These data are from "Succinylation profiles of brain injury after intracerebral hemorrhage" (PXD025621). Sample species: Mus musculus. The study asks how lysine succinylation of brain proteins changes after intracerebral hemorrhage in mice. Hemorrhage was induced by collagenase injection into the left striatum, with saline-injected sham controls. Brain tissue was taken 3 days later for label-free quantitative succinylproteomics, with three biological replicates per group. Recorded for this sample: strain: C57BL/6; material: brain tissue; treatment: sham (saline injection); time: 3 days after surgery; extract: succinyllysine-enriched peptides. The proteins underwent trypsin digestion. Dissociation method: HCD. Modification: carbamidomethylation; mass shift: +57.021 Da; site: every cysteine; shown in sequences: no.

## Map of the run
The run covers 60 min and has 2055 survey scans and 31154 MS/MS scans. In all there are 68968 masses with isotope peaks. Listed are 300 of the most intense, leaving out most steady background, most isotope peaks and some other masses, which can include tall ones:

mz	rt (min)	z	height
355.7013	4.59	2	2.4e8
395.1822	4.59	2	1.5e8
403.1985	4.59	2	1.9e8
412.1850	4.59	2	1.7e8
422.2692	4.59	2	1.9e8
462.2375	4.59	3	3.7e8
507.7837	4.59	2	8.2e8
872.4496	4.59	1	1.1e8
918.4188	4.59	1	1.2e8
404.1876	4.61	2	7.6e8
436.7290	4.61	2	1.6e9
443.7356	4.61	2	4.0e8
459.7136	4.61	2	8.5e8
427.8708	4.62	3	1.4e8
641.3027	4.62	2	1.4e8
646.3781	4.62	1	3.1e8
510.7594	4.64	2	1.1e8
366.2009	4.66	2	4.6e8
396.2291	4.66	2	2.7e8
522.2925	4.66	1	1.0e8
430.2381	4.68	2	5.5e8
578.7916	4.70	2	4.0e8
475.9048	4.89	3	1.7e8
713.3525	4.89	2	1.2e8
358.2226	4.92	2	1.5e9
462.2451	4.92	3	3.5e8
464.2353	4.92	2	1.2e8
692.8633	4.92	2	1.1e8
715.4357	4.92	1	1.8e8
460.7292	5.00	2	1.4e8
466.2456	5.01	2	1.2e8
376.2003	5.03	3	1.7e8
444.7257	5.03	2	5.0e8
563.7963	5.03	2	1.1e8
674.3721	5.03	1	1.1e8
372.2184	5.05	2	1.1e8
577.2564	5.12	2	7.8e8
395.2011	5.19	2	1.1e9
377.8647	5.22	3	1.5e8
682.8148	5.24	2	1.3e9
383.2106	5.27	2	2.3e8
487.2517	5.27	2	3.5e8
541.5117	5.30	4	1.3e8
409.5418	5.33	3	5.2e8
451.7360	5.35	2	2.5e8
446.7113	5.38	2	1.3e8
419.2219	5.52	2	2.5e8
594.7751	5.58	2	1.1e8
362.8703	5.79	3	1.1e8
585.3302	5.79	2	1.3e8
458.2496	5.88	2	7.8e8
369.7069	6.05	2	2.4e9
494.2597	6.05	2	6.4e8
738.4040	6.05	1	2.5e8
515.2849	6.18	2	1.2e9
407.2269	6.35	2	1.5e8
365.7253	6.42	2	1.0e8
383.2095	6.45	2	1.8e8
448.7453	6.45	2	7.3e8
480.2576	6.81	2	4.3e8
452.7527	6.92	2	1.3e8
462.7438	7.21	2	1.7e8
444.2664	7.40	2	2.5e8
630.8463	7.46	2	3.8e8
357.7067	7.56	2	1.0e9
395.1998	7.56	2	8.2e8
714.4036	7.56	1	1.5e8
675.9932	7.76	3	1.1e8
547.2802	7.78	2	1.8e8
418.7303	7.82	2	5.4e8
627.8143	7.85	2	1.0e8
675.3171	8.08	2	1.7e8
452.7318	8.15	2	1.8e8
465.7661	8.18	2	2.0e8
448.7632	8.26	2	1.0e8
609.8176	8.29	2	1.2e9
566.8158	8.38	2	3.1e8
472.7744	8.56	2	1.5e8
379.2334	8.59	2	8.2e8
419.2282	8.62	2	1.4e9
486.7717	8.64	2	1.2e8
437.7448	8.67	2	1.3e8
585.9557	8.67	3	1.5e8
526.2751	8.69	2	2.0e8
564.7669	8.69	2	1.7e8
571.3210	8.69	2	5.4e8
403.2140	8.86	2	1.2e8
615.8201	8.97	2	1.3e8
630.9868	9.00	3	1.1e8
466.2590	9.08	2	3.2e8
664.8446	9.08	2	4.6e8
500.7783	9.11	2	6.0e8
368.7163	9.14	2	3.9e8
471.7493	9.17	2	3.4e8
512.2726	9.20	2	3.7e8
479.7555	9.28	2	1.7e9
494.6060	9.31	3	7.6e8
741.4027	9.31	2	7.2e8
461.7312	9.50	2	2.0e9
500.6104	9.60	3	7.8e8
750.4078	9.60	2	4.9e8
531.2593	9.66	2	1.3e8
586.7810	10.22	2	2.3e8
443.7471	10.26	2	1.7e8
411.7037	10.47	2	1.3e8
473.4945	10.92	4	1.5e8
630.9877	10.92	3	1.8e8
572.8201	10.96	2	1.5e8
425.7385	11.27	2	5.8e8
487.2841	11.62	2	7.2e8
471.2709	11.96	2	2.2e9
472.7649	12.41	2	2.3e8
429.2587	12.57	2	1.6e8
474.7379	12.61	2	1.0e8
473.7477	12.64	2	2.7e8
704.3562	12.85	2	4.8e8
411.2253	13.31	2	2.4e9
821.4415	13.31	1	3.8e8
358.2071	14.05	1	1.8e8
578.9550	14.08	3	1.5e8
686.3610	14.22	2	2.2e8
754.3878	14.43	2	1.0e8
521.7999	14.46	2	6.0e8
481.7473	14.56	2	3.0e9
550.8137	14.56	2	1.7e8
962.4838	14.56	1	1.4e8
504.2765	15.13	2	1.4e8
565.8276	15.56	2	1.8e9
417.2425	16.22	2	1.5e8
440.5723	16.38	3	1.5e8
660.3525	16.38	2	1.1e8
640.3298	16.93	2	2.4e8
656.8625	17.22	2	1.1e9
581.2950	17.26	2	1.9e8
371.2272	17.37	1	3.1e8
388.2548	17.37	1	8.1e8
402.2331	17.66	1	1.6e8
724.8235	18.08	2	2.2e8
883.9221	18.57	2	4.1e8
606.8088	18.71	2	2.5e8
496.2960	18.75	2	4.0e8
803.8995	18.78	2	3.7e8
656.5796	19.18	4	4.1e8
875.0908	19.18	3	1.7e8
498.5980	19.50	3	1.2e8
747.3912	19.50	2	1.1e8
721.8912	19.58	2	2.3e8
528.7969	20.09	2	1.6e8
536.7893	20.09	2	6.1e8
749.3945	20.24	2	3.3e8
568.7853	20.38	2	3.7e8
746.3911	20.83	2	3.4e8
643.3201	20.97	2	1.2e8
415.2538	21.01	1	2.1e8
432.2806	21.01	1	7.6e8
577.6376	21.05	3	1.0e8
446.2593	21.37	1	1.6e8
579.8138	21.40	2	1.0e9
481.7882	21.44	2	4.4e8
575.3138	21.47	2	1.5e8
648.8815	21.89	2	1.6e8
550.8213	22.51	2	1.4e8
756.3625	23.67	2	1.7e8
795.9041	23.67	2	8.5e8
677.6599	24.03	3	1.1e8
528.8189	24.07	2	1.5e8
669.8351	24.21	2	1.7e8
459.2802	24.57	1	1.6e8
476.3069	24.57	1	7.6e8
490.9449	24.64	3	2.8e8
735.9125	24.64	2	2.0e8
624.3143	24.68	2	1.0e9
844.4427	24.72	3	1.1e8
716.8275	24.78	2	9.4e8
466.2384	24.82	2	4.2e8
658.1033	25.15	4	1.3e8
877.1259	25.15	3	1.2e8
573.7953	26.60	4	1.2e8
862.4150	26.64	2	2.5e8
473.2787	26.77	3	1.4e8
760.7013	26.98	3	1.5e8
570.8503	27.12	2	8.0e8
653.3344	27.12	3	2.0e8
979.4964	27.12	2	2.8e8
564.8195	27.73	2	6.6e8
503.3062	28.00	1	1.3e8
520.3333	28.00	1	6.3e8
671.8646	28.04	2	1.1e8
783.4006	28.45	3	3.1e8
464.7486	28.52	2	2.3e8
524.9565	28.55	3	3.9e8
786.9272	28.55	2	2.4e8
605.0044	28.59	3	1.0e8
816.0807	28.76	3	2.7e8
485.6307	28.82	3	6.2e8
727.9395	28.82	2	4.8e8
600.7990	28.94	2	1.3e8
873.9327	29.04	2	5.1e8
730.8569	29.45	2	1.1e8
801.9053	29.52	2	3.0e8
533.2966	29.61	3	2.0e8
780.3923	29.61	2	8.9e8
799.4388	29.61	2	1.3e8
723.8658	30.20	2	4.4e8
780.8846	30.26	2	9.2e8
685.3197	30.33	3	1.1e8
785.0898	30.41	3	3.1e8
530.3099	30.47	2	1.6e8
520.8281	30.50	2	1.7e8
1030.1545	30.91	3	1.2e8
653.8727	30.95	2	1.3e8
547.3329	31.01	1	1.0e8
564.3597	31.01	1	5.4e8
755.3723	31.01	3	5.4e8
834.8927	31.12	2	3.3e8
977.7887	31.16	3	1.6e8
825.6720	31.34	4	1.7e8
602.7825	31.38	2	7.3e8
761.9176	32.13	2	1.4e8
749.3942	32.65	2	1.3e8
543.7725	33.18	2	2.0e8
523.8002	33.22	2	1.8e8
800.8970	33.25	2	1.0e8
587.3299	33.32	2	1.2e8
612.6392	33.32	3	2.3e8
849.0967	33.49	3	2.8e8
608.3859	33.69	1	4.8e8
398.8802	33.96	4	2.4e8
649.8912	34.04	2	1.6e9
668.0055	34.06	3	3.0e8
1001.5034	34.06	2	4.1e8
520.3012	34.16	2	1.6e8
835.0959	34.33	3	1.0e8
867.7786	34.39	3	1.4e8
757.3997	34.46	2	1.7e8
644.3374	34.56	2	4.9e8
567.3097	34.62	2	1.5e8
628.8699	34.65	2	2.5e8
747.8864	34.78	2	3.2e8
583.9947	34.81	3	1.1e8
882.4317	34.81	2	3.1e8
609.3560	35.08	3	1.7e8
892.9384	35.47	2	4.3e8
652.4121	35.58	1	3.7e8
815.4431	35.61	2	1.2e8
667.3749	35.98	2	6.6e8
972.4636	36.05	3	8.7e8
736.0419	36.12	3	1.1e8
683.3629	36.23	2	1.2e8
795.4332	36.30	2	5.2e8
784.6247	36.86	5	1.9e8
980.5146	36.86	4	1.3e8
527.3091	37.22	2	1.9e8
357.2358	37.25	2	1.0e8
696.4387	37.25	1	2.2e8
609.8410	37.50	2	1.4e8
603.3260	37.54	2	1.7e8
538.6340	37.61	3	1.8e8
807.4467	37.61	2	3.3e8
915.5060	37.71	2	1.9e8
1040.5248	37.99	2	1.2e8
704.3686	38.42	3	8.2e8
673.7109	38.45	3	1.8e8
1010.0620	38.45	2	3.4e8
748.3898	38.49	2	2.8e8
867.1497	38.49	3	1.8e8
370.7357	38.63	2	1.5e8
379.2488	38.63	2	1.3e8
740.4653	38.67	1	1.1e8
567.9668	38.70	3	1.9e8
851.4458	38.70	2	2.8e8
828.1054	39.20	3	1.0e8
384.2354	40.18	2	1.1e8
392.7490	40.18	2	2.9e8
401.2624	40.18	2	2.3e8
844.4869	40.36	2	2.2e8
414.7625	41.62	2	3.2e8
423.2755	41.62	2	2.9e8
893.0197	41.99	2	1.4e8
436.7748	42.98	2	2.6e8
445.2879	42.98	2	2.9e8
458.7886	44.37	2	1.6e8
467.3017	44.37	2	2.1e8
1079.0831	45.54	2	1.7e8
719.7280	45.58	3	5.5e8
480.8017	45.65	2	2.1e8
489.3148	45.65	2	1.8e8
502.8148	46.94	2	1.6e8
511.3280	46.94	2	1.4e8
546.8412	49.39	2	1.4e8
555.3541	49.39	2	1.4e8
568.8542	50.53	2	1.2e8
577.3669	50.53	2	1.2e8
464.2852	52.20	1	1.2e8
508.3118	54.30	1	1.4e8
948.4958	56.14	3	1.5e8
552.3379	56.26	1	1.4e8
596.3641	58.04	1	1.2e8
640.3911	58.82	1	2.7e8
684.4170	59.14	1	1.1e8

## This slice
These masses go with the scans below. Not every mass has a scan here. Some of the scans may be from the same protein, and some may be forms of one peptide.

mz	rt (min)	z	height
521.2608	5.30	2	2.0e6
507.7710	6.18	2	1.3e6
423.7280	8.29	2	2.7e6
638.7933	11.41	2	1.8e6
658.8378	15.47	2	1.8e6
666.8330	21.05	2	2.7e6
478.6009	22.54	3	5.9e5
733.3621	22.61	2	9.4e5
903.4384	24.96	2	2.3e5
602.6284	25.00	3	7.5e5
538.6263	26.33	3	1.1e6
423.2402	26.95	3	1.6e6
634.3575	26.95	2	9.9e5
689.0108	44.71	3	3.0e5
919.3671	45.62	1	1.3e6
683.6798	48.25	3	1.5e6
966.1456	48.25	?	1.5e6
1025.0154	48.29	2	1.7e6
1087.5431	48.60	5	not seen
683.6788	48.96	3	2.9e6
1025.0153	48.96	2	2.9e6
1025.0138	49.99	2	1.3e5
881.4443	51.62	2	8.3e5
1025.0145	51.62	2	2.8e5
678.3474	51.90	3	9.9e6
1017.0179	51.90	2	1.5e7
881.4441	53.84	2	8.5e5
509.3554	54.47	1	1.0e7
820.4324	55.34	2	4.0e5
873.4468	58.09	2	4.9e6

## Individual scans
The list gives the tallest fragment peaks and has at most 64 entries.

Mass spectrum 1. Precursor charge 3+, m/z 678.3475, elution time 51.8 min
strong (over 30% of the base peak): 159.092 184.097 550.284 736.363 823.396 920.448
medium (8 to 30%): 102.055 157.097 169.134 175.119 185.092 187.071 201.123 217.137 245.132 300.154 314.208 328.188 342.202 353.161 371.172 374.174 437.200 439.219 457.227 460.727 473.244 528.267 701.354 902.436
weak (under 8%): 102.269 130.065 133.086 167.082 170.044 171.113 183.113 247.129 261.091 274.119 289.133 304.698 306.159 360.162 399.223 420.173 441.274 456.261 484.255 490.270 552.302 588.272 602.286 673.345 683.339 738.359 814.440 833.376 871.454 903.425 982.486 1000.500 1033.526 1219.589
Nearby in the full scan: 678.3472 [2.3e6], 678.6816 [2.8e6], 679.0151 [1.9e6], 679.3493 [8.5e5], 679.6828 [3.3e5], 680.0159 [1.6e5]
Possible sequences: {"LMEVK(+100.02)LGELPSWIMMR": 0.99}
Fragment annotation:
m/z 102.055: E immonium
m/z 157.097: int(PS-CO)
m/z 159.092: W immonium
m/z 167.082: int(PS-H2O)
m/z 171.113: int(LG)
m/z 175.119: y(1)
m/z 185.092: int(PS)
m/z 187.071: int(GE)
m/z 217.137: a(2)
m/z 245.132: b(2)
m/z 261.091: int(ME)
m/z 274.119: int(SW)
m/z 289.133: y(2)-NH3
m/z 300.154: int(LGE)
m/z 306.159: y(2)
m/z 314.208: int(K(+100.02)L-CO)
m/z 328.188: int(VK(+100.02))
m/z 342.202: int(K(+100.02)L)
m/z 353.161: int(PSW-H2O)
m/z 371.172: int(PSW)
m/z 374.174: b(3)
m/z 399.223: int(K(+100.02)LG)
m/z 420.173: y(3)-NH3
m/z 437.200: y(3)
m/z 439.219: int(EVK(+100.02)-H2O)
m/z 441.274: int(VK(+100.02)L)
m/z 457.227: int(EVK(+100.02))
m/z 460.727: y(7) 2+
m/z 473.244: b(4)
m/z 484.255: int(LPSW)
m/z 528.267: int(K(+100.02)LGE)
m/z 550.284: y(4)
m/z 588.272: int(MEVK(+100.02))
m/z 683.339: b(5)-H2O
m/z 701.354: b(5)
m/z 736.363: y(5)
m/z 814.440: b(6)
m/z 823.396: y(6)
m/z 871.454: b(7)
m/z 902.436: y(7)-H2O
m/z 903.425: y(7)-NH3
m/z 920.448: y(7)
m/z 982.486: b(8)-H2O
m/z 1000.500: b(8)
m/z 1033.526: y(8)
m/z 1219.589: y(10)

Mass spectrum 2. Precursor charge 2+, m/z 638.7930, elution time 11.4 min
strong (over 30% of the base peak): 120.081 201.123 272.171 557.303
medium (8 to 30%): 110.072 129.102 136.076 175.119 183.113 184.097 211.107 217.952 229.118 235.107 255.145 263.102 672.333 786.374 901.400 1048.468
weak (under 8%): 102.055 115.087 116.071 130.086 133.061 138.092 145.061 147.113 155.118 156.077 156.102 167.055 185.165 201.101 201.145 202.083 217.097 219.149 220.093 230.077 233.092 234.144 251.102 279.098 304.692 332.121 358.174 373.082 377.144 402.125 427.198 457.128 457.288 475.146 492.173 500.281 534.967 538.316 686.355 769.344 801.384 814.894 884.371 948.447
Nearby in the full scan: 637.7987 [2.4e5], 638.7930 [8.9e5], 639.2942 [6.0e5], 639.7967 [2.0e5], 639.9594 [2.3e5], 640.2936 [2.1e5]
Possible sequences: {"EVFDNDGK(+100.02)PR": 0.99}
Fragment annotation:
m/z 102.055: a(1)
m/z 120.081: F immonium
m/z 175.119: y(1)
m/z 201.123: a(2)
m/z 202.083: int(DN-CO)
m/z 211.107: b(2)-H2O
m/z 229.118: b(2)
m/z 230.077: int(DN)
m/z 235.107: int(FD-CO)
m/z 255.145: y(2)-NH3
m/z 263.102: int(FD)
m/z 272.171: y(2)
m/z 358.174: b(3)-H2O
m/z 377.144: int(FDN)
m/z 402.125: int(DNDG)
m/z 492.173: int(FDND)
m/z 500.281: y(3)
m/z 557.303: y(4)
m/z 672.333: y(5)
m/z 769.344: y(6)-NH3
m/z 786.374: y(6)
m/z 884.371: y(7)-NH3
m/z 901.400: y(7)
m/z 1048.468: y(8)

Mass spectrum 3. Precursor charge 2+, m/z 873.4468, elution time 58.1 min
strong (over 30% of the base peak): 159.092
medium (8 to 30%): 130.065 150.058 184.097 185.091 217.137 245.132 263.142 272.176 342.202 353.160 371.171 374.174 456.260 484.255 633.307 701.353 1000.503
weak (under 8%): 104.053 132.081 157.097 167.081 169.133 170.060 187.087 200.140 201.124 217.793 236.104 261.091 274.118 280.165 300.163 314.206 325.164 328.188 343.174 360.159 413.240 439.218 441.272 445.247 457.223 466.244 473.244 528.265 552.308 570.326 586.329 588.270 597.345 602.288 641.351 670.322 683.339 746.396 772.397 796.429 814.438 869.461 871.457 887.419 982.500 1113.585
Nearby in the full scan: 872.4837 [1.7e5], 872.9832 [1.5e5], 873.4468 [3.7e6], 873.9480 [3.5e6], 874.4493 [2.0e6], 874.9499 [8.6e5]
Against scan 1, this peptide measures about 287.14 Da lighter. The peaks in common include that scan's b(2), b(3), b(4), b(5), b(6), b(7) and b(8). Moved by the same mass: that scan's y(3) to 150.058 (y(1) here), y(4) to 263.142 (y(2) here), y(7) to 633.307 (y(5) here), y(8) to 746.396 (y(6) here).
Possible sequences: {"LMEVK(+100.02)LGELPSWIM": 0.90}
Fragment annotation:
m/z 104.053: M immonium
m/z 150.058: y(1)
m/z 157.097: int(PS-CO)
m/z 159.092: W immonium
m/z 167.081: int(PS-H2O)
m/z 185.091: int(PS)
m/z 217.137: a(2)
m/z 245.132: b(2)
m/z 261.091: int(ME)
m/z 263.142: y(2)
m/z 274.118: int(SW)
m/z 314.206: int(K(+100.02)L-CO)
m/z 328.188: int(VK(+100.02))
m/z 342.202: int(K(+100.02)L)
m/z 353.160: int(PSW-H2O)
m/z 360.159: int(MEV)
m/z 371.171: int(PSW)
m/z 374.174: b(3)
m/z 413.240: int(LGEL)
m/z 441.272: int(VK(+100.02)L)
m/z 445.247: a(4)
m/z 473.244: b(4)
m/z 484.255: int(LPSW)
m/z 528.265: int(K(+100.02)LGE)
m/z 588.270: int(MEVK(+100.02))
m/z 633.307: y(5)
m/z 683.339: b(5)-H2O
m/z 701.353: b(5)
m/z 746.396: y(6)
m/z 796.429: b(6)-H2O
m/z 814.438: b(6)
m/z 871.457: b(7)
m/z 982.500: b(8)-H2O
m/z 1000.503: b(8)
m/z 1113.585: b(9)

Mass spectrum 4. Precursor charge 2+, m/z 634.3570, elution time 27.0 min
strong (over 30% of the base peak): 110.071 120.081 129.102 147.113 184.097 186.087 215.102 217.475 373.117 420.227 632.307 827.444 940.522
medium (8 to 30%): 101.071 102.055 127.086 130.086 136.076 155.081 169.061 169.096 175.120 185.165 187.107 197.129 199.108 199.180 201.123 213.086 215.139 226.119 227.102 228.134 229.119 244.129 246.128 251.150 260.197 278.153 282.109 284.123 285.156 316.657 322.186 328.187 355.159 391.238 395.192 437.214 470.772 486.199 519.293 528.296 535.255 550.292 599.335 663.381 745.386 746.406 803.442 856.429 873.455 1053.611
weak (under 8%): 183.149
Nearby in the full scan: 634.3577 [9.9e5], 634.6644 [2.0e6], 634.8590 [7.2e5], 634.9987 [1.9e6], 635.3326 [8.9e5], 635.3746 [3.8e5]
Possible sequences: {"VDILK(+100.02)AHLMK": 0.99}
Fragment annotation:
m/z 110.071: H immonium
m/z 129.102: y(1)-H2O
m/z 130.086: y(1)-NH3
m/z 147.113: y(1)
m/z 187.107: a(2)
m/z 215.102: b(2)
m/z 278.153: y(2)
m/z 322.186: int(AHL)
m/z 328.187: b(3)
m/z 391.238: y(3)
m/z 437.214: int(K(+100.02)AH)
m/z 470.772: y(7) 2+
m/z 528.296: y(4)
m/z 599.335: y(5)
m/z 827.444: y(6)
m/z 940.522: y(7)
m/z 1053.611: y(8)
Probably mixed in: ANVKGYLGPEQLPDCLK, charge 3, m/z 634.66; its peaks: b(2) 186.087, y(2) 260.197, b(3) 285.156, y(3) 420.227, y(4) 535.255, y(5) 632.307, y(6) 745.386, b(8) 803.442, y(7) 873.455

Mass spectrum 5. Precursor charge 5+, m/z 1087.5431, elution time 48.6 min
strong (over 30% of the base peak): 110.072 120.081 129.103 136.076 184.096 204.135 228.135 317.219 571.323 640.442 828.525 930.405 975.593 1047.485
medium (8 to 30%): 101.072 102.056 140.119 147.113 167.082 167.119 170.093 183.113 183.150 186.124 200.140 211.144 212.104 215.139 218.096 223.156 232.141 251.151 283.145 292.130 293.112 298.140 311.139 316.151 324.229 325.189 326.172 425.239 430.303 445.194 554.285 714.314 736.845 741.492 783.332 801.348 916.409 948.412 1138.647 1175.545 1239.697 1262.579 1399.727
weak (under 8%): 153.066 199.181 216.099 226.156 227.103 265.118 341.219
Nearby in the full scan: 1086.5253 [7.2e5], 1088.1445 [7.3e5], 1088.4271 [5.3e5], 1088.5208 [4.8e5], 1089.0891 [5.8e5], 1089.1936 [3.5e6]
Possible sequences: no reliable match

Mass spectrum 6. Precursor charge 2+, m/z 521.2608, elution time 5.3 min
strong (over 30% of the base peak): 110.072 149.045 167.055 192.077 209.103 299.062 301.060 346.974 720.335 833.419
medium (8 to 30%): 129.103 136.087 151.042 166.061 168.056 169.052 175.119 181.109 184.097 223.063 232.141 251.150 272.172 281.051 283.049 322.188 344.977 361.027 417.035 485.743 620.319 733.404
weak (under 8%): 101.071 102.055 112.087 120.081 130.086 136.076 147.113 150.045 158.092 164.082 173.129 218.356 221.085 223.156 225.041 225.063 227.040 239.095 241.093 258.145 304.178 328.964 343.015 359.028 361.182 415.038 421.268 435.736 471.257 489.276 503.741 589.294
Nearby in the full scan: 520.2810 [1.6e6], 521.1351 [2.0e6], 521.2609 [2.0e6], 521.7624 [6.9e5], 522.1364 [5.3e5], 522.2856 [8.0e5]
Possible sequences: {"AHLMK(+100.02)EGR": 0.99}
Fragment annotation:
m/z 102.055: E immonium
m/z 110.072: H immonium
m/z 112.087: R-NH3 immonium
m/z 158.092: y(1)-NH3
m/z 175.119: y(1)
m/z 181.109: a(2)
m/z 209.103: b(2)
m/z 232.141: y(2)
m/z 304.178: b(3)-H2O
m/z 322.188: b(3)
m/z 361.182: y(3)
m/z 485.743: y(7) 2+
m/z 589.294: y(4)
m/z 720.335: y(5)
m/z 833.419: y(6)

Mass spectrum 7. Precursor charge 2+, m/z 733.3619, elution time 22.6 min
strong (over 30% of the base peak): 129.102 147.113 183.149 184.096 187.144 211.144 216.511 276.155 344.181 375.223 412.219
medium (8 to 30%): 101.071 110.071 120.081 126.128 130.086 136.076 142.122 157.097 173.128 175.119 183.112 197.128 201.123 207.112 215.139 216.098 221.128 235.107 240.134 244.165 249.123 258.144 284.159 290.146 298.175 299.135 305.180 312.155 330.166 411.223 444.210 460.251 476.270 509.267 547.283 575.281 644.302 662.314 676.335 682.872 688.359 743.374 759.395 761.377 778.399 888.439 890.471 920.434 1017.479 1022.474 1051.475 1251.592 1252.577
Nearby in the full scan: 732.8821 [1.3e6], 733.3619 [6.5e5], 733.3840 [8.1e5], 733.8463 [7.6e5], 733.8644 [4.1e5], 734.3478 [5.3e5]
Possible sequences: {"ITSFEEAK(+100.02)GLDR": 0.99}
Fragment annotation:
m/z 120.081: F immonium
m/z 175.119: y(1)
m/z 187.144: a(2)
m/z 197.128: b(2)-H2O
m/z 215.139: b(2)
m/z 284.159: b(3)-H2O
m/z 290.146: y(2)
m/z 460.251: y(4)
m/z 688.359: y(5)
m/z 759.395: y(6)
m/z 888.439: y(7)
m/z 1017.479: y(8)
m/z 1251.592: y(10)

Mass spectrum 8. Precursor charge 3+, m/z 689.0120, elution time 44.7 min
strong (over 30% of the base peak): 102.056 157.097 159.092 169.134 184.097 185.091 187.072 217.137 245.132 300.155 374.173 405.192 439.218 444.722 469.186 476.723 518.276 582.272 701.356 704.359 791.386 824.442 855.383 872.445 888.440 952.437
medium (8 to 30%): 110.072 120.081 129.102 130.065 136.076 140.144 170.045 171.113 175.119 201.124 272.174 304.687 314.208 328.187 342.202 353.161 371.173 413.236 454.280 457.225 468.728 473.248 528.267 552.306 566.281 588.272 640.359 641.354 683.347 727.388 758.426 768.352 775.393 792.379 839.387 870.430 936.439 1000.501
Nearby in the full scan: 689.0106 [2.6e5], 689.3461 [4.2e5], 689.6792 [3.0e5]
Relative to scan 1, the neutral mass is about 31.99 Da heavier. Recurring here: that scan's b(2), b(3), b(4), b(5), b(8) and y(1). Moved by the same mass: that scan's y(3) to 469.186, y(4) to 582.272, y(5) to 768.352, y(6) to 855.383, y(7) to 952.437.
Possible sequences: {"LMEVK(+100.02)LGELPSWIM(+15.99)M(+15.99)R": 0.99}
Fragment annotation:
m/z 102.056: E immonium
m/z 159.092: W immonium
m/z 175.119: y(1)
m/z 217.137: a(2)
m/z 245.132: b(2)
m/z 300.155: int(LGE)
m/z 353.161: int(PSW-H2O)
m/z 371.173: int(PSW)
m/z 374.173: b(3)
m/z 405.192: y(3)-CH4SO
m/z 413.236: int(LGEL)
m/z 444.722: y(7)-CH4SO 2+
m/z 469.186: y(3)
m/z 473.248: b(4)
m/z 476.723: y(7) 2+
m/z 518.276: y(4)-CH4SO
m/z 528.267: int(K(+100.02)LGE)
m/z 582.272: y(4)
m/z 588.272: int(MEVK(+100.02))
m/z 701.356: b(5)
m/z 704.359: y(5)-CH4SO
m/z 768.352: y(5)
m/z 791.386: y(6)-CH4SO
m/z 855.383: y(6)
m/z 872.445: b(14) 2+
m/z 888.440: y(7)-CH4SO
m/z 952.437: y(7)
m/z 1000.501: b(8)

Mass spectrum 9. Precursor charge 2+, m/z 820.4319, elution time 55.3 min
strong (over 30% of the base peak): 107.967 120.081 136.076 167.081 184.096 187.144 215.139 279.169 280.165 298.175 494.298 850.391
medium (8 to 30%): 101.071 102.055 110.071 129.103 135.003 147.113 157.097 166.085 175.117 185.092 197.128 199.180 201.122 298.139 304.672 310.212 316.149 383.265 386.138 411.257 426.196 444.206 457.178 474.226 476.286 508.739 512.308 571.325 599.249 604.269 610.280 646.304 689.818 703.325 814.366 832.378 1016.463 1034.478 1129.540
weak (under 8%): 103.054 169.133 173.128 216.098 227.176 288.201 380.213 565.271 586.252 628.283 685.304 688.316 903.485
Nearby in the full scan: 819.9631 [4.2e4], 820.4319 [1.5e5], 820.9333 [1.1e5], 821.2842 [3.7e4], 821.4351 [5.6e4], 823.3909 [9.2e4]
Possible sequences: {"K(+100.02)SQTTGFPSLITIF": 0.90}
Fragment annotation:
m/z 101.071: Q immonium
m/z 120.081: F immonium
m/z 166.085: y(1)
m/z 201.122: a(1)
m/z 279.169: y(2)
m/z 280.165: int(PSL-H2O)
m/z 298.139: b(2)-H2O
m/z 298.175: int(PSL)
m/z 316.149: b(2)
m/z 380.213: y(3)
m/z 411.257: int(PSLI)
m/z 426.196: b(3)-H2O
m/z 444.206: b(3)
m/z 474.226: b(8) 2+
m/z 508.739: b(9)-H2O 2+
m/z 512.308: int(PSLIT)
m/z 565.271: b(10)-H2O 2+
m/z 628.283: b(5)-H2O
m/z 646.304: b(5)
m/z 685.304: b(6)-H2O
m/z 703.325: b(6)
m/z 832.378: b(7)-H2O
m/z 850.391: b(7)
m/z 1016.463: b(9)-H2O
m/z 1034.478: b(9)
m/z 1129.540: b(10)-H2O

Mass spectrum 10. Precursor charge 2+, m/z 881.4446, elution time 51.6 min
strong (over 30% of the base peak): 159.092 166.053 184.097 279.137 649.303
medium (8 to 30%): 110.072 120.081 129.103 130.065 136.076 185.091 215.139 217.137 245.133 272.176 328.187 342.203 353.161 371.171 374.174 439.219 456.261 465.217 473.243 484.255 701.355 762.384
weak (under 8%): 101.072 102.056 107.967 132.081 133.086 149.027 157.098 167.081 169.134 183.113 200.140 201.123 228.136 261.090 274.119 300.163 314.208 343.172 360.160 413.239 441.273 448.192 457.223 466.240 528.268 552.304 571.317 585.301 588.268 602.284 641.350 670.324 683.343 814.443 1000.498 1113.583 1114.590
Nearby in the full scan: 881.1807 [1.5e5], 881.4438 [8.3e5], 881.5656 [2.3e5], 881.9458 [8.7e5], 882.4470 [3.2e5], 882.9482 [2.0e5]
Compared with scan 3, the neutral mass is about 16.00 Da heavier. Recurring here: that scan's b(2), b(3), b(4), b(5), b(6), b(8) and b(9). Shifted by that mass: scan 3's y(1) to 166.053, y(2) to 279.137, y(5) to 649.303, y(6) to 762.384.
Possible sequences: {"LMEVK(+100.02)LGELPSWIM(+15.99)": 0.90}
Fragment annotation:
m/z 102.056: E immonium
m/z 157.098: int(PS-CO)
m/z 159.092: W immonium
m/z 166.053: y(1)
m/z 167.081: int(PS-H2O)
m/z 185.091: int(PS)
m/z 215.139: y(2)-CH4SO
m/z 217.137: a(2)
m/z 245.133: b(2)
m/z 261.090: int(ME)
m/z 274.119: int(SW)
m/z 279.137: y(2)
m/z 314.208: int(K(+100.02)L-CO)
m/z 328.187: int(VK(+100.02))
m/z 342.203: int(K(+100.02)L)
m/z 353.161: int(PSW-H2O)
m/z 360.160: int(MEV)
m/z 371.171: int(PSW)
m/z 374.174: b(3)
m/z 413.239: int(LGEL)
m/z 441.273: int(VK(+100.02)L)
m/z 465.217: y(3)
m/z 473.243: b(4)
m/z 484.255: int(LPSW)
m/z 528.268: int(K(+100.02)LGE)
m/z 585.301: y(5)-CH4SO
m/z 588.268: int(MEVK(+100.02))
m/z 649.303: y(5)
m/z 683.343: b(5)-H2O
m/z 701.355: b(5)
m/z 762.384: y(6)
m/z 814.443: b(6)
m/z 1000.498: b(8)
m/z 1113.583: b(9)
m/z 1114.590: b(9) iso1

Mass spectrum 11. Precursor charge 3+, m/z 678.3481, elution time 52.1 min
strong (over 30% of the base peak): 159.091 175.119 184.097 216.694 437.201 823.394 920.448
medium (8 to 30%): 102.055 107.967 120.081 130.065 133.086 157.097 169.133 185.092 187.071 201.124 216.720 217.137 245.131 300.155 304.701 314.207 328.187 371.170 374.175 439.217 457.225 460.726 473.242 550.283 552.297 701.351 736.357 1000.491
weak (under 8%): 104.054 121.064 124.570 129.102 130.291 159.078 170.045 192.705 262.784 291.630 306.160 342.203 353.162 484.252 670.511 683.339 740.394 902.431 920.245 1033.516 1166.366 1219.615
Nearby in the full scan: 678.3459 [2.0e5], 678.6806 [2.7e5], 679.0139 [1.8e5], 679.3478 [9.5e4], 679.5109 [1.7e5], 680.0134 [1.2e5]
The same precursor as scan 1 and at about the same time. Recurring here: scan 1's y(2), y(3), y(4), y(5), y(6), y(7), y(7) 2+ and y(8).
Possible sequences: {"LMEVK(+100.02)LGELPSWIMMR": 0.99}
Fragment annotation:
m/z 102.055: E immonium
m/z 104.054: M immonium
m/z 157.097: int(PS-CO)
m/z 159.091: W immonium
m/z 175.119: y(1)
m/z 185.092: int(PS)
m/z 187.071: int(GE)
m/z 217.137: a(2)
m/z 245.131: b(2)
m/z 300.155: int(LGE)
m/z 306.160: y(2)
m/z 314.207: int(K(+100.02)L-CO)
m/z 328.187: int(VK(+100.02))
m/z 342.203: int(K(+100.02)L)
m/z 353.162: int(PSW-H2O)
m/z 371.170: int(PSW)
m/z 374.175: b(3)
m/z 437.201: y(3)
m/z 439.217: int(EVK(+100.02)-H2O)
m/z 457.225: int(EVK(+100.02))
m/z 460.726: y(7) 2+
m/z 473.242: b(4)
m/z 484.252: int(LPSW)
m/z 550.283: y(4)
m/z 683.339: b(5)-H2O
m/z 701.351: b(5)
m/z 736.357: y(5)
m/z 823.394: y(6)
m/z 902.431: y(7)-H2O
m/z 920.448: y(7)
m/z 1000.491: b(8)
m/z 1033.516: y(8)

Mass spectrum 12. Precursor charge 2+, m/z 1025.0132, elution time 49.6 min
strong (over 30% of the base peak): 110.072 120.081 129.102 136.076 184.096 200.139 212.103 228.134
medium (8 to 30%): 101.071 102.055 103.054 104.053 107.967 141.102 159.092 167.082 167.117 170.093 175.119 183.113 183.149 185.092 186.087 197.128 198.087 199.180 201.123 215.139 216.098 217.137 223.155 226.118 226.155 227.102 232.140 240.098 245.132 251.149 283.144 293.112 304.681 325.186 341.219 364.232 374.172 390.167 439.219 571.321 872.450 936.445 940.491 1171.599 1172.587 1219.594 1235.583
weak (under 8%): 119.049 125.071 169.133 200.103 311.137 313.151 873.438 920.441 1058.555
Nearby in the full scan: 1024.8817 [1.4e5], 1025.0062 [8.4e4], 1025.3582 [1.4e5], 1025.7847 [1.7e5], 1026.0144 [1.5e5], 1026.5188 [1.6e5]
Against scan 8, this peptide measures about 16.00 Da lighter. Shared peaks include scan 8's b(2), b(3), b(14) 2+ and y(1). Moved by the same mass: scan 8's y(7) to 936.445.
Possible sequences: {"LMEVK(+100.02)LGELPSWIM(+15.99)MR": 0.50, "LMEVK(+100.02)LGELPSWIMM(+15.99)R": 0.35}
Fragment annotation (first sequence):
m/z 102.055: E immonium
m/z 104.053: M immonium
m/z 159.092: W immonium
m/z 175.119: y(1)
m/z 217.137: a(2)
m/z 245.132: b(2)
m/z 374.172: b(3)
m/z 872.450: b(14) 2+
m/z 936.445: y(7)
m/z 1171.599: y(10)-CH4SO
m/z 1235.583: y(10)

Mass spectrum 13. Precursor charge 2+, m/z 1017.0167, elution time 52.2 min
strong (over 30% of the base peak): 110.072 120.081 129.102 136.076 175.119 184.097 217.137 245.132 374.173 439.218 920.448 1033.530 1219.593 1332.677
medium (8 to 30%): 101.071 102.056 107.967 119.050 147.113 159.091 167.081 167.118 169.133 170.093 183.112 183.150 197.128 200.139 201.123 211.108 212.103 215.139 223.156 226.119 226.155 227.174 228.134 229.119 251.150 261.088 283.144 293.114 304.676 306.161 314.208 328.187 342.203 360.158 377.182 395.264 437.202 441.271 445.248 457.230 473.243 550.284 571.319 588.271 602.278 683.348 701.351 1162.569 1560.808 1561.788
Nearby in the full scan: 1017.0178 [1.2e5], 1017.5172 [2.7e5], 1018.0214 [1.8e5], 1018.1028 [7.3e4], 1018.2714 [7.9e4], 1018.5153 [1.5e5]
The same neutral mass as scan 1, in a different charge state and at about the same time. Shared peaks include that scan's b(5), y(1), y(2), y(3), y(4), y(7), y(8) and y(10).
Possible sequences: {"LMEVK(+100.02)LGELPSWIMMR": 0.99}
Fragment annotation:
m/z 102.056: E immonium
m/z 159.091: W immonium
m/z 175.119: y(1)
m/z 217.137: a(2)
m/z 245.132: b(2)
m/z 306.161: y(2)
m/z 360.158: int(MEV)
m/z 374.173: b(3)
m/z 437.202: y(3)
m/z 439.218: int(EVK(+100.02)-H2O)
m/z 441.271: int(VK(+100.02)L)
m/z 445.248: a(4)
m/z 457.230: int(EVK(+100.02))
m/z 473.243: b(4)
m/z 550.284: y(4)
m/z 588.271: int(MEVK(+100.02))
m/z 683.348: b(5)-H2O
m/z 701.351: b(5)
m/z 920.448: y(7)
m/z 1033.530: y(8)
m/z 1162.569: y(9)
m/z 1219.593: y(10)
m/z 1332.677: y(11)

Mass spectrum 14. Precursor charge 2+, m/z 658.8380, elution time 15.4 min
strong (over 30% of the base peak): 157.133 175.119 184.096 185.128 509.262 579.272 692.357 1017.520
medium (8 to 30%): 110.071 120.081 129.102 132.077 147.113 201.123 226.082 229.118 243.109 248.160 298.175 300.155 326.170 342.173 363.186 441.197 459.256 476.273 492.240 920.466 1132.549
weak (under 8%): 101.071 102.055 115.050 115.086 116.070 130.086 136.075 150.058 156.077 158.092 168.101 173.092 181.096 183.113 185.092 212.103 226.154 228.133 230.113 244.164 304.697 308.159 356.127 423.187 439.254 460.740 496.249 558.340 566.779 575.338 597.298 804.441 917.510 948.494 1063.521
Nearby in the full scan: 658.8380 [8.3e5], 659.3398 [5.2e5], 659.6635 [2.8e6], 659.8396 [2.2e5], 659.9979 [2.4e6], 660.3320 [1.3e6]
Possible sequences: {"AIDPK(+100.02)LSTTDR": 0.99}
Fragment annotation:
m/z 157.133: a(2)
m/z 158.092: y(1)-NH3
m/z 175.119: y(1)
m/z 183.113: int(LS-H2O)
m/z 185.128: b(2)
m/z 201.123: int(LS)
m/z 229.118: int(ID)
m/z 298.175: int(PK(+100.02)-CO)
m/z 300.155: b(3)
m/z 326.170: int(PK(+100.02))
m/z 439.254: int(PK(+100.02)L)
m/z 441.197: int(DPK(+100.02))
m/z 460.740: y(7) 2+
m/z 492.240: y(4)
m/z 509.262: y(8) 2+
m/z 566.779: y(9) 2+
m/z 579.272: y(5)
m/z 692.357: y(6)
m/z 920.466: y(7)
m/z 1017.520: y(8)
m/z 1132.549: y(9)

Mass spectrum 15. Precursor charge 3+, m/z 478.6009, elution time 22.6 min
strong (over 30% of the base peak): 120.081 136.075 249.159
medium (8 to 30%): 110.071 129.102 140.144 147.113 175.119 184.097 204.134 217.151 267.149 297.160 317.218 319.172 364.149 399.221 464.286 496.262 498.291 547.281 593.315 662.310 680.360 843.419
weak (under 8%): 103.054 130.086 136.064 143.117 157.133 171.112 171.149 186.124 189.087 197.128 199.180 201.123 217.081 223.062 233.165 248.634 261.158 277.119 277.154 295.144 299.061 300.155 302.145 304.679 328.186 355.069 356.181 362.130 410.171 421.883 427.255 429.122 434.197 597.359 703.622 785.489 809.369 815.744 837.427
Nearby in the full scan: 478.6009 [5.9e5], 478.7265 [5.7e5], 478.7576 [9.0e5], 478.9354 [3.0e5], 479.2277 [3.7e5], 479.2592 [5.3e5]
Possible sequences: {"VVK(+100.02)AVPFPPSHR": 0.50, "another sequence or form": 0.50}
Fragment annotation:
m/z 110.071: H immonium
m/z 120.081: F immonium
m/z 171.149: a(2)
m/z 175.119: y(1)
m/z 248.634: y(4) 2+
m/z 297.160: y(5) 2+
m/z 399.221: int(VK(+100.02)A)
m/z 427.255: b(3)
m/z 496.262: y(4)
m/z 498.291: b(4)
m/z 593.315: y(5)
m/z 597.359: b(5)
m/z 837.427: y(7)
Probably mixed in: FFDIDSGR, charge 2, m/z 478.73; its peaks: b(2) 295.144, y(3) 319.172, b(3) 410.171, y(4) 434.197, y(5) 547.281, y(6) 662.310

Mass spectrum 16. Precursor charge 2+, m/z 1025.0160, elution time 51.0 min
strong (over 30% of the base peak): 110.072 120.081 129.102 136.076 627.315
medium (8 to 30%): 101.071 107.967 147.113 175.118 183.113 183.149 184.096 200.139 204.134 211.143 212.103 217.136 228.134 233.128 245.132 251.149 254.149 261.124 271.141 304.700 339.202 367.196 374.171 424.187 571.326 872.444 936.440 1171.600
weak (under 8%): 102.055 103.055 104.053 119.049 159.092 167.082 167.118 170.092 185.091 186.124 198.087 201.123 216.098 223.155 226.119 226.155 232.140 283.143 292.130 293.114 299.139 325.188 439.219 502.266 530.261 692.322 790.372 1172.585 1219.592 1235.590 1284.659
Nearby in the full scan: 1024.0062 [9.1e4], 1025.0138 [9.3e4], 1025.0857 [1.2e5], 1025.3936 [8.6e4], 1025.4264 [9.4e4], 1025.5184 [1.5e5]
Against scan 8, this peptide measures about 16.00 Da lighter. The peaks in common include scan 8's b(2), b(3), b(14) 2+ and y(1). Moved by the same mass: scan 8's y(7) to 936.440.
Possible sequences: {"LMEVK(+100.02)LGELPSWIM(+15.99)MR": 0.50, "LMEVK(+100.02)LGELPSWIMM(+15.99)R": 0.40}
Fragment annotation (first sequence):
m/z 102.055: E immonium
m/z 104.053: M immonium
m/z 159.092: W immonium
m/z 175.118: y(1)
m/z 217.136: a(2)
m/z 245.132: b(2)
m/z 374.171: b(3)
m/z 872.444: b(14) 2+
m/z 936.440: y(7)
m/z 1235.590: y(10)

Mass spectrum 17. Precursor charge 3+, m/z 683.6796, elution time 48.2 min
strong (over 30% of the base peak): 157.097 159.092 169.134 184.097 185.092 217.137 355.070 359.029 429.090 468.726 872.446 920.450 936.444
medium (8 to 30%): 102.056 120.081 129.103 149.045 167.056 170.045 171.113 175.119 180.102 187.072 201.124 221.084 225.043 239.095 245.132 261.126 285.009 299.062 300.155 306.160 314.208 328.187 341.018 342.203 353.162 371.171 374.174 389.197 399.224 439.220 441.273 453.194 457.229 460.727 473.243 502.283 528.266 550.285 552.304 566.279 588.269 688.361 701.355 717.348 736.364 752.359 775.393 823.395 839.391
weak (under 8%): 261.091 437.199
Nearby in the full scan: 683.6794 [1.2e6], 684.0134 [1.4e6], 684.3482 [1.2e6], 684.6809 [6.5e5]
Compared with scan 8, this peptide measures about 16.00 Da lighter. Shared peaks include that scan's b(2), b(3), b(4), b(5), b(14) 2+ and y(1). Moved by the same mass: scan 8's y(3) to 453.194, y(4) to 566.279, y(5) to 752.359, y(6) to 839.391, y(7) to 936.444.
Possible sequences: {"LMEVK(+100.02)LGELPSWIM(+15.99)MR": 0.90, "LMEVK(+100.02)LGELPSWIMM(+15.99)R": 0.05}
Fragment annotation (first sequence):
m/z 102.056: E immonium
m/z 159.092: W immonium
m/z 175.119: y(1)
m/z 217.137: a(2)
m/z 245.132: b(2)
m/z 300.155: int(LGE)
m/z 306.160: y(2)
m/z 353.162: int(PSW-H2O)
m/z 371.171: int(PSW)
m/z 374.174: b(3)
m/z 389.197: y(3)-CH4SO
m/z 399.224: int(K(+100.02)LG)
m/z 439.220: int(EVK(+100.02)-H2O)
m/z 441.273: int(VK(+100.02)L)
m/z 453.194: y(3)
m/z 457.229: int(EVK(+100.02))
m/z 468.726: y(7) 2+
m/z 473.243: b(4)
m/z 502.283: y(4)-CH4SO
m/z 528.266: int(K(+100.02)LGE)
m/z 566.279: y(4)
m/z 588.269: int(MEVK(+100.02))
m/z 688.361: y(5)-CH4SO
m/z 701.355: b(5)
m/z 752.359: y(5)
m/z 775.393: y(6)-CH4SO
m/z 839.391: y(6)
m/z 872.446: b(14) 2+
m/z 936.444: y(7)

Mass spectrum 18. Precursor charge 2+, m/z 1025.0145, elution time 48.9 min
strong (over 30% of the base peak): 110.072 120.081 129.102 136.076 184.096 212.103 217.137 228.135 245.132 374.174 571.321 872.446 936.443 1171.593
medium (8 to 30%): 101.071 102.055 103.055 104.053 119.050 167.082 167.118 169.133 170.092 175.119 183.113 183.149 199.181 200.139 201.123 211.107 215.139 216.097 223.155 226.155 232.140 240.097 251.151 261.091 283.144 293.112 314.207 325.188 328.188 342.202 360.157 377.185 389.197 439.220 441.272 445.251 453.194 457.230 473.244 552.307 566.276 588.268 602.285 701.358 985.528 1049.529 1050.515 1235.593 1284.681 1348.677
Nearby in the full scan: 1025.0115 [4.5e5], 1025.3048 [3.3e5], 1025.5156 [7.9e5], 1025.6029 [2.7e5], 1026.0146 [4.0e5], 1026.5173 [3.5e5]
Possible sequences: {"LMEVK(+100.02)LGELPSWIM(+15.99)MR": 0.50, "LMEVK(+100.02)LGELPSWIMM(+15.99)R": 0.50}
Fragment annotation (first sequence):
m/z 102.055: E immonium
m/z 104.053: M immonium
m/z 175.119: y(1)
m/z 217.137: a(2)
m/z 245.132: b(2)
m/z 360.157: int(MEV)
m/z 374.174: b(3)
m/z 389.197: y(3)-CH4SO
m/z 439.220: int(EVK(+100.02)-H2O)
m/z 441.272: int(VK(+100.02)L)
m/z 445.251: a(4)
m/z 453.194: y(3)
m/z 457.230: int(EVK(+100.02))
m/z 473.244: b(4)
m/z 566.276: y(4)
m/z 588.268: int(MEVK(+100.02))
m/z 701.358: b(5)
m/z 872.446: b(14) 2+
m/z 936.443: y(7)
m/z 985.528: y(8)-CH4SO
m/z 1049.529: y(8)
m/z 1171.593: y(10)-CH4SO
m/z 1235.593: y(10)
m/z 1284.681: y(11)-CH4SO
m/z 1348.677: y(11)

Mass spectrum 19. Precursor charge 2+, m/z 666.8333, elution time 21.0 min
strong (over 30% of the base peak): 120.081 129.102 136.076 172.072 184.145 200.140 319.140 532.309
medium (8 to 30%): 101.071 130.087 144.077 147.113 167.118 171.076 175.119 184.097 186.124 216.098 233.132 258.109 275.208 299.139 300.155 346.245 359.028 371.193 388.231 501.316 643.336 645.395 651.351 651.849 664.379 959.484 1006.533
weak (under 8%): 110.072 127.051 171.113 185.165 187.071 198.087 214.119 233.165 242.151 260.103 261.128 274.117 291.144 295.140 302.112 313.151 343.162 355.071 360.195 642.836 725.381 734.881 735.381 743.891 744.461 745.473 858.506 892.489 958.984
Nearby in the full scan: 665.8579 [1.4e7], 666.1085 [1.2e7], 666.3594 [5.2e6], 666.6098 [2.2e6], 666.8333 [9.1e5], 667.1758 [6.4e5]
Possible sequences: {"YYNK(+100.02)YINVR": 0.99}
Fragment annotation:
m/z 136.076: Y immonium
m/z 175.119: y(1)
m/z 299.139: a(2)
m/z 388.231: y(3)
m/z 501.316: y(4)
m/z 664.379: y(5)
m/z 892.489: y(6)
m/z 1006.533: y(7)

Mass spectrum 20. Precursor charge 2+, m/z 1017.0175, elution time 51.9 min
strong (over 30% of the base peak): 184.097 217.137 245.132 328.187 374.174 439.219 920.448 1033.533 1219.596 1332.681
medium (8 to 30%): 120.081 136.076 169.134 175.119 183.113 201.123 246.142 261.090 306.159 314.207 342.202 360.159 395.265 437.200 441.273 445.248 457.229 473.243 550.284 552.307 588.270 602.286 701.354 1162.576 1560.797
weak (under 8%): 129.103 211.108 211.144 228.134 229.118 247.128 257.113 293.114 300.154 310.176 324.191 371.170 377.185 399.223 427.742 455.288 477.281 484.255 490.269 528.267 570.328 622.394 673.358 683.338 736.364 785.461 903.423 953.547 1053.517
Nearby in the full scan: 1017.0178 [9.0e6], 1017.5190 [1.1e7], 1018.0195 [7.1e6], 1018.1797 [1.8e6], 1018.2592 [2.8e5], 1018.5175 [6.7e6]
The same neutral mass as scan 1, in a different charge state and at about the same time. The peaks in common include that scan's y(1), y(2), y(3), y(4), y(5), y(7), y(8) and y(10).
Possible sequences: {"LMEVK(+100.02)LGELPSWIMMR": 0.99}
Fragment annotation:
m/z 175.119: y(1)
m/z 201.123: int(EV-CO)
m/z 211.108: int(EV-H2O)
m/z 211.144: int(LP)
m/z 217.137: a(2)
m/z 229.118: int(EV)
m/z 245.132: b(2)
m/z 261.090: int(ME)
m/z 300.154: int(LGE)
m/z 306.159: y(2)
m/z 314.207: int(K(+100.02)L-CO)
m/z 328.187: int(VK(+100.02))
m/z 342.202: int(K(+100.02)L)
m/z 360.159: int(MEV)
m/z 371.170: int(PSW)
m/z 374.174: b(3)
m/z 399.223: int(K(+100.02)LG)
m/z 437.200: y(3)
m/z 439.219: int(EVK(+100.02)-H2O)
m/z 441.273: int(VK(+100.02)L)
m/z 445.248: a(4)
m/z 457.229: int(EVK(+100.02))
m/z 473.243: b(4)
m/z 484.255: int(LPSW)
m/z 528.267: int(K(+100.02)LGE)
m/z 550.284: y(4)
m/z 588.270: int(MEVK(+100.02))
m/z 673.358: a(5)
m/z 683.338: b(5)-H2O
m/z 701.354: b(5)
m/z 736.364: y(5)
m/z 903.423: y(7)-NH3
m/z 920.448: y(7)
m/z 1033.533: y(8)
m/z 1162.576: y(9)
m/z 1219.596: y(10)
m/z 1332.681: y(11)
m/z 1560.797: y(12)

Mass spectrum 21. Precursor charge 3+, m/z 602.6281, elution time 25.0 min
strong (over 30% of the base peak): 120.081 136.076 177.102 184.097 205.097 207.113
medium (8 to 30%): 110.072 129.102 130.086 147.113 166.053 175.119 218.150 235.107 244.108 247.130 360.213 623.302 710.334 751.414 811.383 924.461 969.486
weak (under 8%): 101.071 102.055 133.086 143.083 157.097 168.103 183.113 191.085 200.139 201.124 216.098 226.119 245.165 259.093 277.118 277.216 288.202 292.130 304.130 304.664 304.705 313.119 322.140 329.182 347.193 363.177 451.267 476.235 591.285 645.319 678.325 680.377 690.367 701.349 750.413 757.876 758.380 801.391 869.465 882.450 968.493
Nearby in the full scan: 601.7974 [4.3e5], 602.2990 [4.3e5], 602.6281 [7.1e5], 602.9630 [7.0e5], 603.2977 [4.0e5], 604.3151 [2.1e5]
Possible sequences: {"GFSPQHK(+100.02)ITSFEEAK": 0.99}
Fragment annotation:
m/z 101.071: Q immonium
m/z 102.055: E immonium
m/z 110.072: H immonium
m/z 120.081: F immonium
m/z 129.102: y(1)-H2O
m/z 130.086: y(1)-NH3
m/z 147.113: y(1)
m/z 177.102: a(2)
m/z 200.139: y(2)-H2O
m/z 201.124: y(2)-NH3
m/z 205.097: b(2)
m/z 207.113: int(FS-CO)
m/z 218.150: y(2)
m/z 226.119: int(PQ)
m/z 235.107: int(FS)
m/z 259.093: int(EE)
m/z 277.118: int(FE)
m/z 292.130: b(3)
m/z 329.182: y(3)-H2O
m/z 347.193: y(3)
m/z 363.177: int(PQH)
m/z 476.235: y(4)
m/z 591.285: int(PQHK(+100.02))
m/z 623.302: y(5)
m/z 645.319: y(10) 2+
m/z 710.334: y(6)
m/z 757.876: y(12) 2+
m/z 758.380: y(12) 2+ iso1
m/z 801.391: y(13) 2+
m/z 811.383: y(7)
m/z 924.461: y(8)

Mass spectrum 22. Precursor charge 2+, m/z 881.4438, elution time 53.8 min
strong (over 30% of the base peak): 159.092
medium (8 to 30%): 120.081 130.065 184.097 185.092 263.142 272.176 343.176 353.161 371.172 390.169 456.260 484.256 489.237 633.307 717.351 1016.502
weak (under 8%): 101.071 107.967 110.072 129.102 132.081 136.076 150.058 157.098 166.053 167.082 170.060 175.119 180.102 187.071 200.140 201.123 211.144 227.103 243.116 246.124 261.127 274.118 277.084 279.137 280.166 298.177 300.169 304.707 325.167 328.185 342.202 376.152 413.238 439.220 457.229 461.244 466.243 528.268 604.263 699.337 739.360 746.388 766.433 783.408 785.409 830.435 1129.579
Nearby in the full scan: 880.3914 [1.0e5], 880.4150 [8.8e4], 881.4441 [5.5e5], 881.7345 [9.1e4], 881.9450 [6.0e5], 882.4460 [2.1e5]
Compared with scan 3, this peptide measures about 15.99 Da heavier. Shared peaks include that scan's y(1), y(2), y(5) and y(6). Shifted by that mass: that scan's b(2) to 261.127, b(3) to 390.169, b(4) to 489.237, b(5) to 717.351, b(6) to 830.435.
Possible sequences: {"LM(+15.99)EVK(+100.02)LGELPSWIM": 0.90}
Fragment annotation:
m/z 150.058: y(1)
m/z 157.098: int(PS-CO)
m/z 159.092: W immonium
m/z 167.082: int(PS-H2O)
m/z 185.092: int(PS)
m/z 187.071: int(GE)
m/z 211.144: int(LP)
m/z 243.116: b(2)-H2O
m/z 246.124: int(SW-CO)
m/z 261.127: b(2)
m/z 263.142: y(2)
m/z 272.176: int(WI-CO)
m/z 274.118: int(SW)
m/z 277.084: int(M(+15.99)E)
m/z 280.166: int(LPS-H2O)
m/z 298.177: int(LPS)
m/z 300.169: int(WI)
m/z 328.185: int(VK(+100.02))
m/z 342.202: int(K(+100.02)L)
m/z 353.161: int(PSW-H2O)
m/z 371.172: int(PSW)
m/z 376.152: int(M(+15.99)EV)
m/z 390.169: b(3)
m/z 413.238: int(LGEL)
m/z 439.220: int(EVK(+100.02)-H2O)
m/z 457.229: int(EVK(+100.02))
m/z 461.244: a(4)
m/z 484.256: int(LPSW)
m/z 489.237: b(4)
m/z 528.268: int(K(+100.02)LGE)
m/z 604.263: int(M(+15.99)EVK(+100.02))
m/z 633.307: y(5)
m/z 699.337: b(5)-H2O
m/z 717.351: b(5)
m/z 746.388: y(6)
m/z 766.433: b(6)-CH4SO
m/z 830.435: b(6)
m/z 1016.502: b(8)
m/z 1129.579: b(9)

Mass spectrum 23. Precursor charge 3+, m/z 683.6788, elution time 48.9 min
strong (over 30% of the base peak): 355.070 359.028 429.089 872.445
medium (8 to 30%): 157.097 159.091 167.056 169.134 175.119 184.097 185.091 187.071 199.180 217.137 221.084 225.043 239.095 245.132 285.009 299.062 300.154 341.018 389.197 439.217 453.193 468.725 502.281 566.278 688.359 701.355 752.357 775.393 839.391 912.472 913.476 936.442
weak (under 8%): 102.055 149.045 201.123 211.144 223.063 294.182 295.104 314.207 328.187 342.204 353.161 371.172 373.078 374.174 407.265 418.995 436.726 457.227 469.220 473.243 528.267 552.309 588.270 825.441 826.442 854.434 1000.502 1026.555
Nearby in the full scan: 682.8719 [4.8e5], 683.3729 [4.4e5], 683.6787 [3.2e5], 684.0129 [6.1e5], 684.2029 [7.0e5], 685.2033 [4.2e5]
Same precursor as scan 17. A modification may sit on another residue here, which would move the fragments between the two sites. Shared peaks include scan 17's b(5), y(1), y(3), y(4), y(5), y(6), y(7) and y(7) 2+.
Possible sequences: {"LMEVK(+100.02)LGELPSWIMM(+15.99)R": 0.55, "LMEVK(+100.02)LGELPSWIM(+15.99)MR": 0.45}
Fragment annotation (first sequence):
m/z 102.055: E immonium
m/z 159.091: W immonium
m/z 175.119: y(1)
m/z 217.137: a(2)
m/z 245.132: b(2)
m/z 300.154: int(LGE)
m/z 353.161: int(PSW-H2O)
m/z 371.172: int(PSW)
m/z 374.174: b(3)
m/z 389.197: y(3)-CH4SO
m/z 436.726: y(7)-CH4SO 2+
m/z 439.217: int(EVK(+100.02)-H2O)
m/z 453.193: y(3)
m/z 457.227: int(EVK(+100.02))
m/z 468.725: y(7) 2+
m/z 473.243: b(4)
m/z 502.281: y(4)-CH4SO
m/z 528.267: int(K(+100.02)LGE)
m/z 566.278: y(4)
m/z 588.270: int(MEVK(+100.02))
m/z 688.359: y(5)-CH4SO
m/z 701.355: b(5)
m/z 752.357: y(5)
m/z 775.393: y(6)-CH4SO
m/z 839.391: y(6)
m/z 854.434: b(7)-NH3
m/z 872.445: y(7)-CH4SO
m/z 936.442: y(7)
m/z 1000.502: b(8)

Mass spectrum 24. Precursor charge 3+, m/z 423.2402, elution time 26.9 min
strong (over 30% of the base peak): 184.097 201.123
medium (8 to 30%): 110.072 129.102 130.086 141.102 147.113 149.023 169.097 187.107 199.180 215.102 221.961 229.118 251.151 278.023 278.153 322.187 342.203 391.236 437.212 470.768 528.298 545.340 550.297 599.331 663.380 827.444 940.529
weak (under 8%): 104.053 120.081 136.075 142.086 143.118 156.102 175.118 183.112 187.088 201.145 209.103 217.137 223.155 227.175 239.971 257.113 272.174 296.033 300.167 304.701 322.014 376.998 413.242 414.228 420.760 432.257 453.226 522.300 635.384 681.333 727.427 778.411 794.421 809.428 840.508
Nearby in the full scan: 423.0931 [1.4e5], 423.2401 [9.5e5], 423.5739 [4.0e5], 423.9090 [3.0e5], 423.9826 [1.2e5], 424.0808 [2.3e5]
The same neutral mass as scan 4, at another charge and at about the same time. The peaks in common include that scan's y(1), y(2), y(3), y(4), y(5), y(6), y(7) and y(7) 2+.
Possible sequences: {"VDILK(+100.02)AHLMK": 0.99}
Fragment annotation:
m/z 104.053: M immonium
m/z 110.072: H immonium
m/z 129.102: y(1)-H2O
m/z 130.086: y(1)-NH3
m/z 147.113: y(1)
m/z 187.107: a(2)
m/z 215.102: b(2)
m/z 278.153: y(2)
m/z 300.167: y(5) 2+
m/z 322.187: int(AHL)
m/z 342.203: int(DIL)
m/z 391.236: y(3)
m/z 413.242: int(LK(+100.02)A)
m/z 414.228: y(6) 2+
m/z 437.212: int(K(+100.02)AH)
m/z 453.226: int(AHLM)
m/z 470.768: y(7) 2+
m/z 528.298: y(4)
m/z 550.297: int(LK(+100.02)AH)
m/z 599.331: y(5)
m/z 827.444: y(6)
m/z 940.529: y(7)

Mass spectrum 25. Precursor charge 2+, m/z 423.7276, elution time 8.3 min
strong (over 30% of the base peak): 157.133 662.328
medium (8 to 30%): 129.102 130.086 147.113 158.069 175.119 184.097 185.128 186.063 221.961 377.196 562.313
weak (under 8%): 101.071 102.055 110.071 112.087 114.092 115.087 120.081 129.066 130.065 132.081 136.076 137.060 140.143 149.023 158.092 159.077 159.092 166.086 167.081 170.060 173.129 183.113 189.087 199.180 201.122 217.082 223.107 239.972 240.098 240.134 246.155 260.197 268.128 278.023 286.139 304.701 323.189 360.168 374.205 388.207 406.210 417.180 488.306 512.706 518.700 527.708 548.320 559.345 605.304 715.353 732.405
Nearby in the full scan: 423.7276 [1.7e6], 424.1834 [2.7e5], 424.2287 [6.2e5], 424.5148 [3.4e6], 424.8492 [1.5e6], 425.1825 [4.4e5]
Possible sequences: {"AIGK(+100.02)MAR": 0.99}
Fragment annotation:
m/z 112.087: R-NH3 immonium
m/z 157.133: a(2)
m/z 158.092: y(1)-NH3
m/z 175.119: y(1)
m/z 185.128: b(2)
m/z 246.155: y(2)
m/z 286.139: int(GK(+100.02))
m/z 360.168: y(3)-NH3
m/z 377.196: y(3)
m/z 388.207: y(6) 2+
m/z 417.180: int(GK(+100.02)M)
m/z 605.304: y(4)
m/z 662.328: y(5)

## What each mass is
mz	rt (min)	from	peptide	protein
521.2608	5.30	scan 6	AHLMK(+100.02)EGR	Ppp3ca
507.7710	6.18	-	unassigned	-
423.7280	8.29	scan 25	AIGK(+100.02)MAR	Ppp3ca (or a close relative)
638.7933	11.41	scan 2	EVFDNDGK(+100.02)PR	Ppp3ca
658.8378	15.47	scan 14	AIDPK(+100.02)LSTTDR	Ppp3ca
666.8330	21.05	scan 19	YYNK(+100.02)YINVR	Atp5mf
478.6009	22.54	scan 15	VVK(+100.02)AVPFPPSHR (uncertain)	Ppp3ca, if the peptide is right
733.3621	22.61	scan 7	ITSFEEAK(+100.02)GLDR	Ppp3ca
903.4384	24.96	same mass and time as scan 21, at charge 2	GFSPQHK(+100.02)ITSFEEAK	Ppp3ca
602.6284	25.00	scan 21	GFSPQHK(+100.02)ITSFEEAK	Ppp3ca
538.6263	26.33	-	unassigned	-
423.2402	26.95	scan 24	VDILK(+100.02)AHLMK	Ppp3ca
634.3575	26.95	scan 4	VDILK(+100.02)AHLMK	Ppp3ca
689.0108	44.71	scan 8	LMEVK(+100.02)LGELPSWIM(+15.99)M(+15.99)R	Atp5mf
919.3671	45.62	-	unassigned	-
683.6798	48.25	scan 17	LMEVK(+100.02)LGELPSWIM(+15.99)MR (site uncertain)	Atp5mf
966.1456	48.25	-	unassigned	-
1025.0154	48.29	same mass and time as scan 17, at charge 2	LMEVK(+100.02)LGELPSWIM(+15.99)MR (site uncertain)	Atp5mf
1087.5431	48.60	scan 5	unassigned	-
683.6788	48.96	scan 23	LMEVK(+100.02)LGELPSWIMM(+15.99)R (site uncertain)	Atp5mf
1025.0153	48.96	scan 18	LMEVK(+100.02)LGELPSWIM(+15.99)MR (site uncertain)	Atp5mf
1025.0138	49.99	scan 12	LMEVK(+100.02)LGELPSWIM(+15.99)MR (site uncertain)	Atp5mf
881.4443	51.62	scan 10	LMEVK(+100.02)LGELPSWIM(+15.99)	Atp5mf
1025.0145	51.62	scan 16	LMEVK(+100.02)LGELPSWIM(+15.99)MR (site uncertain)	Atp5mf
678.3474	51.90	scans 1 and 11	LMEVK(+100.02)LGELPSWIMMR	Atp5mf
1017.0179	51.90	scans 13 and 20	LMEVK(+100.02)LGELPSWIMMR	Atp5mf
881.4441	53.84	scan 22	LM(+15.99)EVK(+100.02)LGELPSWIM	Atp5mf
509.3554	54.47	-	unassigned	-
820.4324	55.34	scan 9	K(+100.02)SQTTGFPSLITIF	Ppp3ca (or a close relative)
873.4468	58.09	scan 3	LMEVK(+100.02)LGELPSWIM	Atp5mf

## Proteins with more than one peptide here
- Scans 1, 3, 8, 10, 11, 12, 13, 16, 17, 18, 19, 20, 22 and 23: 3 peptides of ATP synthase F(0) complex subunit f, mitochondrial (Atp5mf, P56135). These scans cover residues 12-27 and 45-53 of its 88 residues.
- Scans 2, 4, 6, 7, 9, 14, 21, 24 and 25: 8 peptides of Protein phosphatase 3 catalytic subunit alpha (Ppp3ca, P63328). These scans cover residues 6-16, 33-55, 293-306, 402-408 and 460-478 of its 521 residues. 2 of the peptides could also come from a close relative. Scan 15 may belong here too.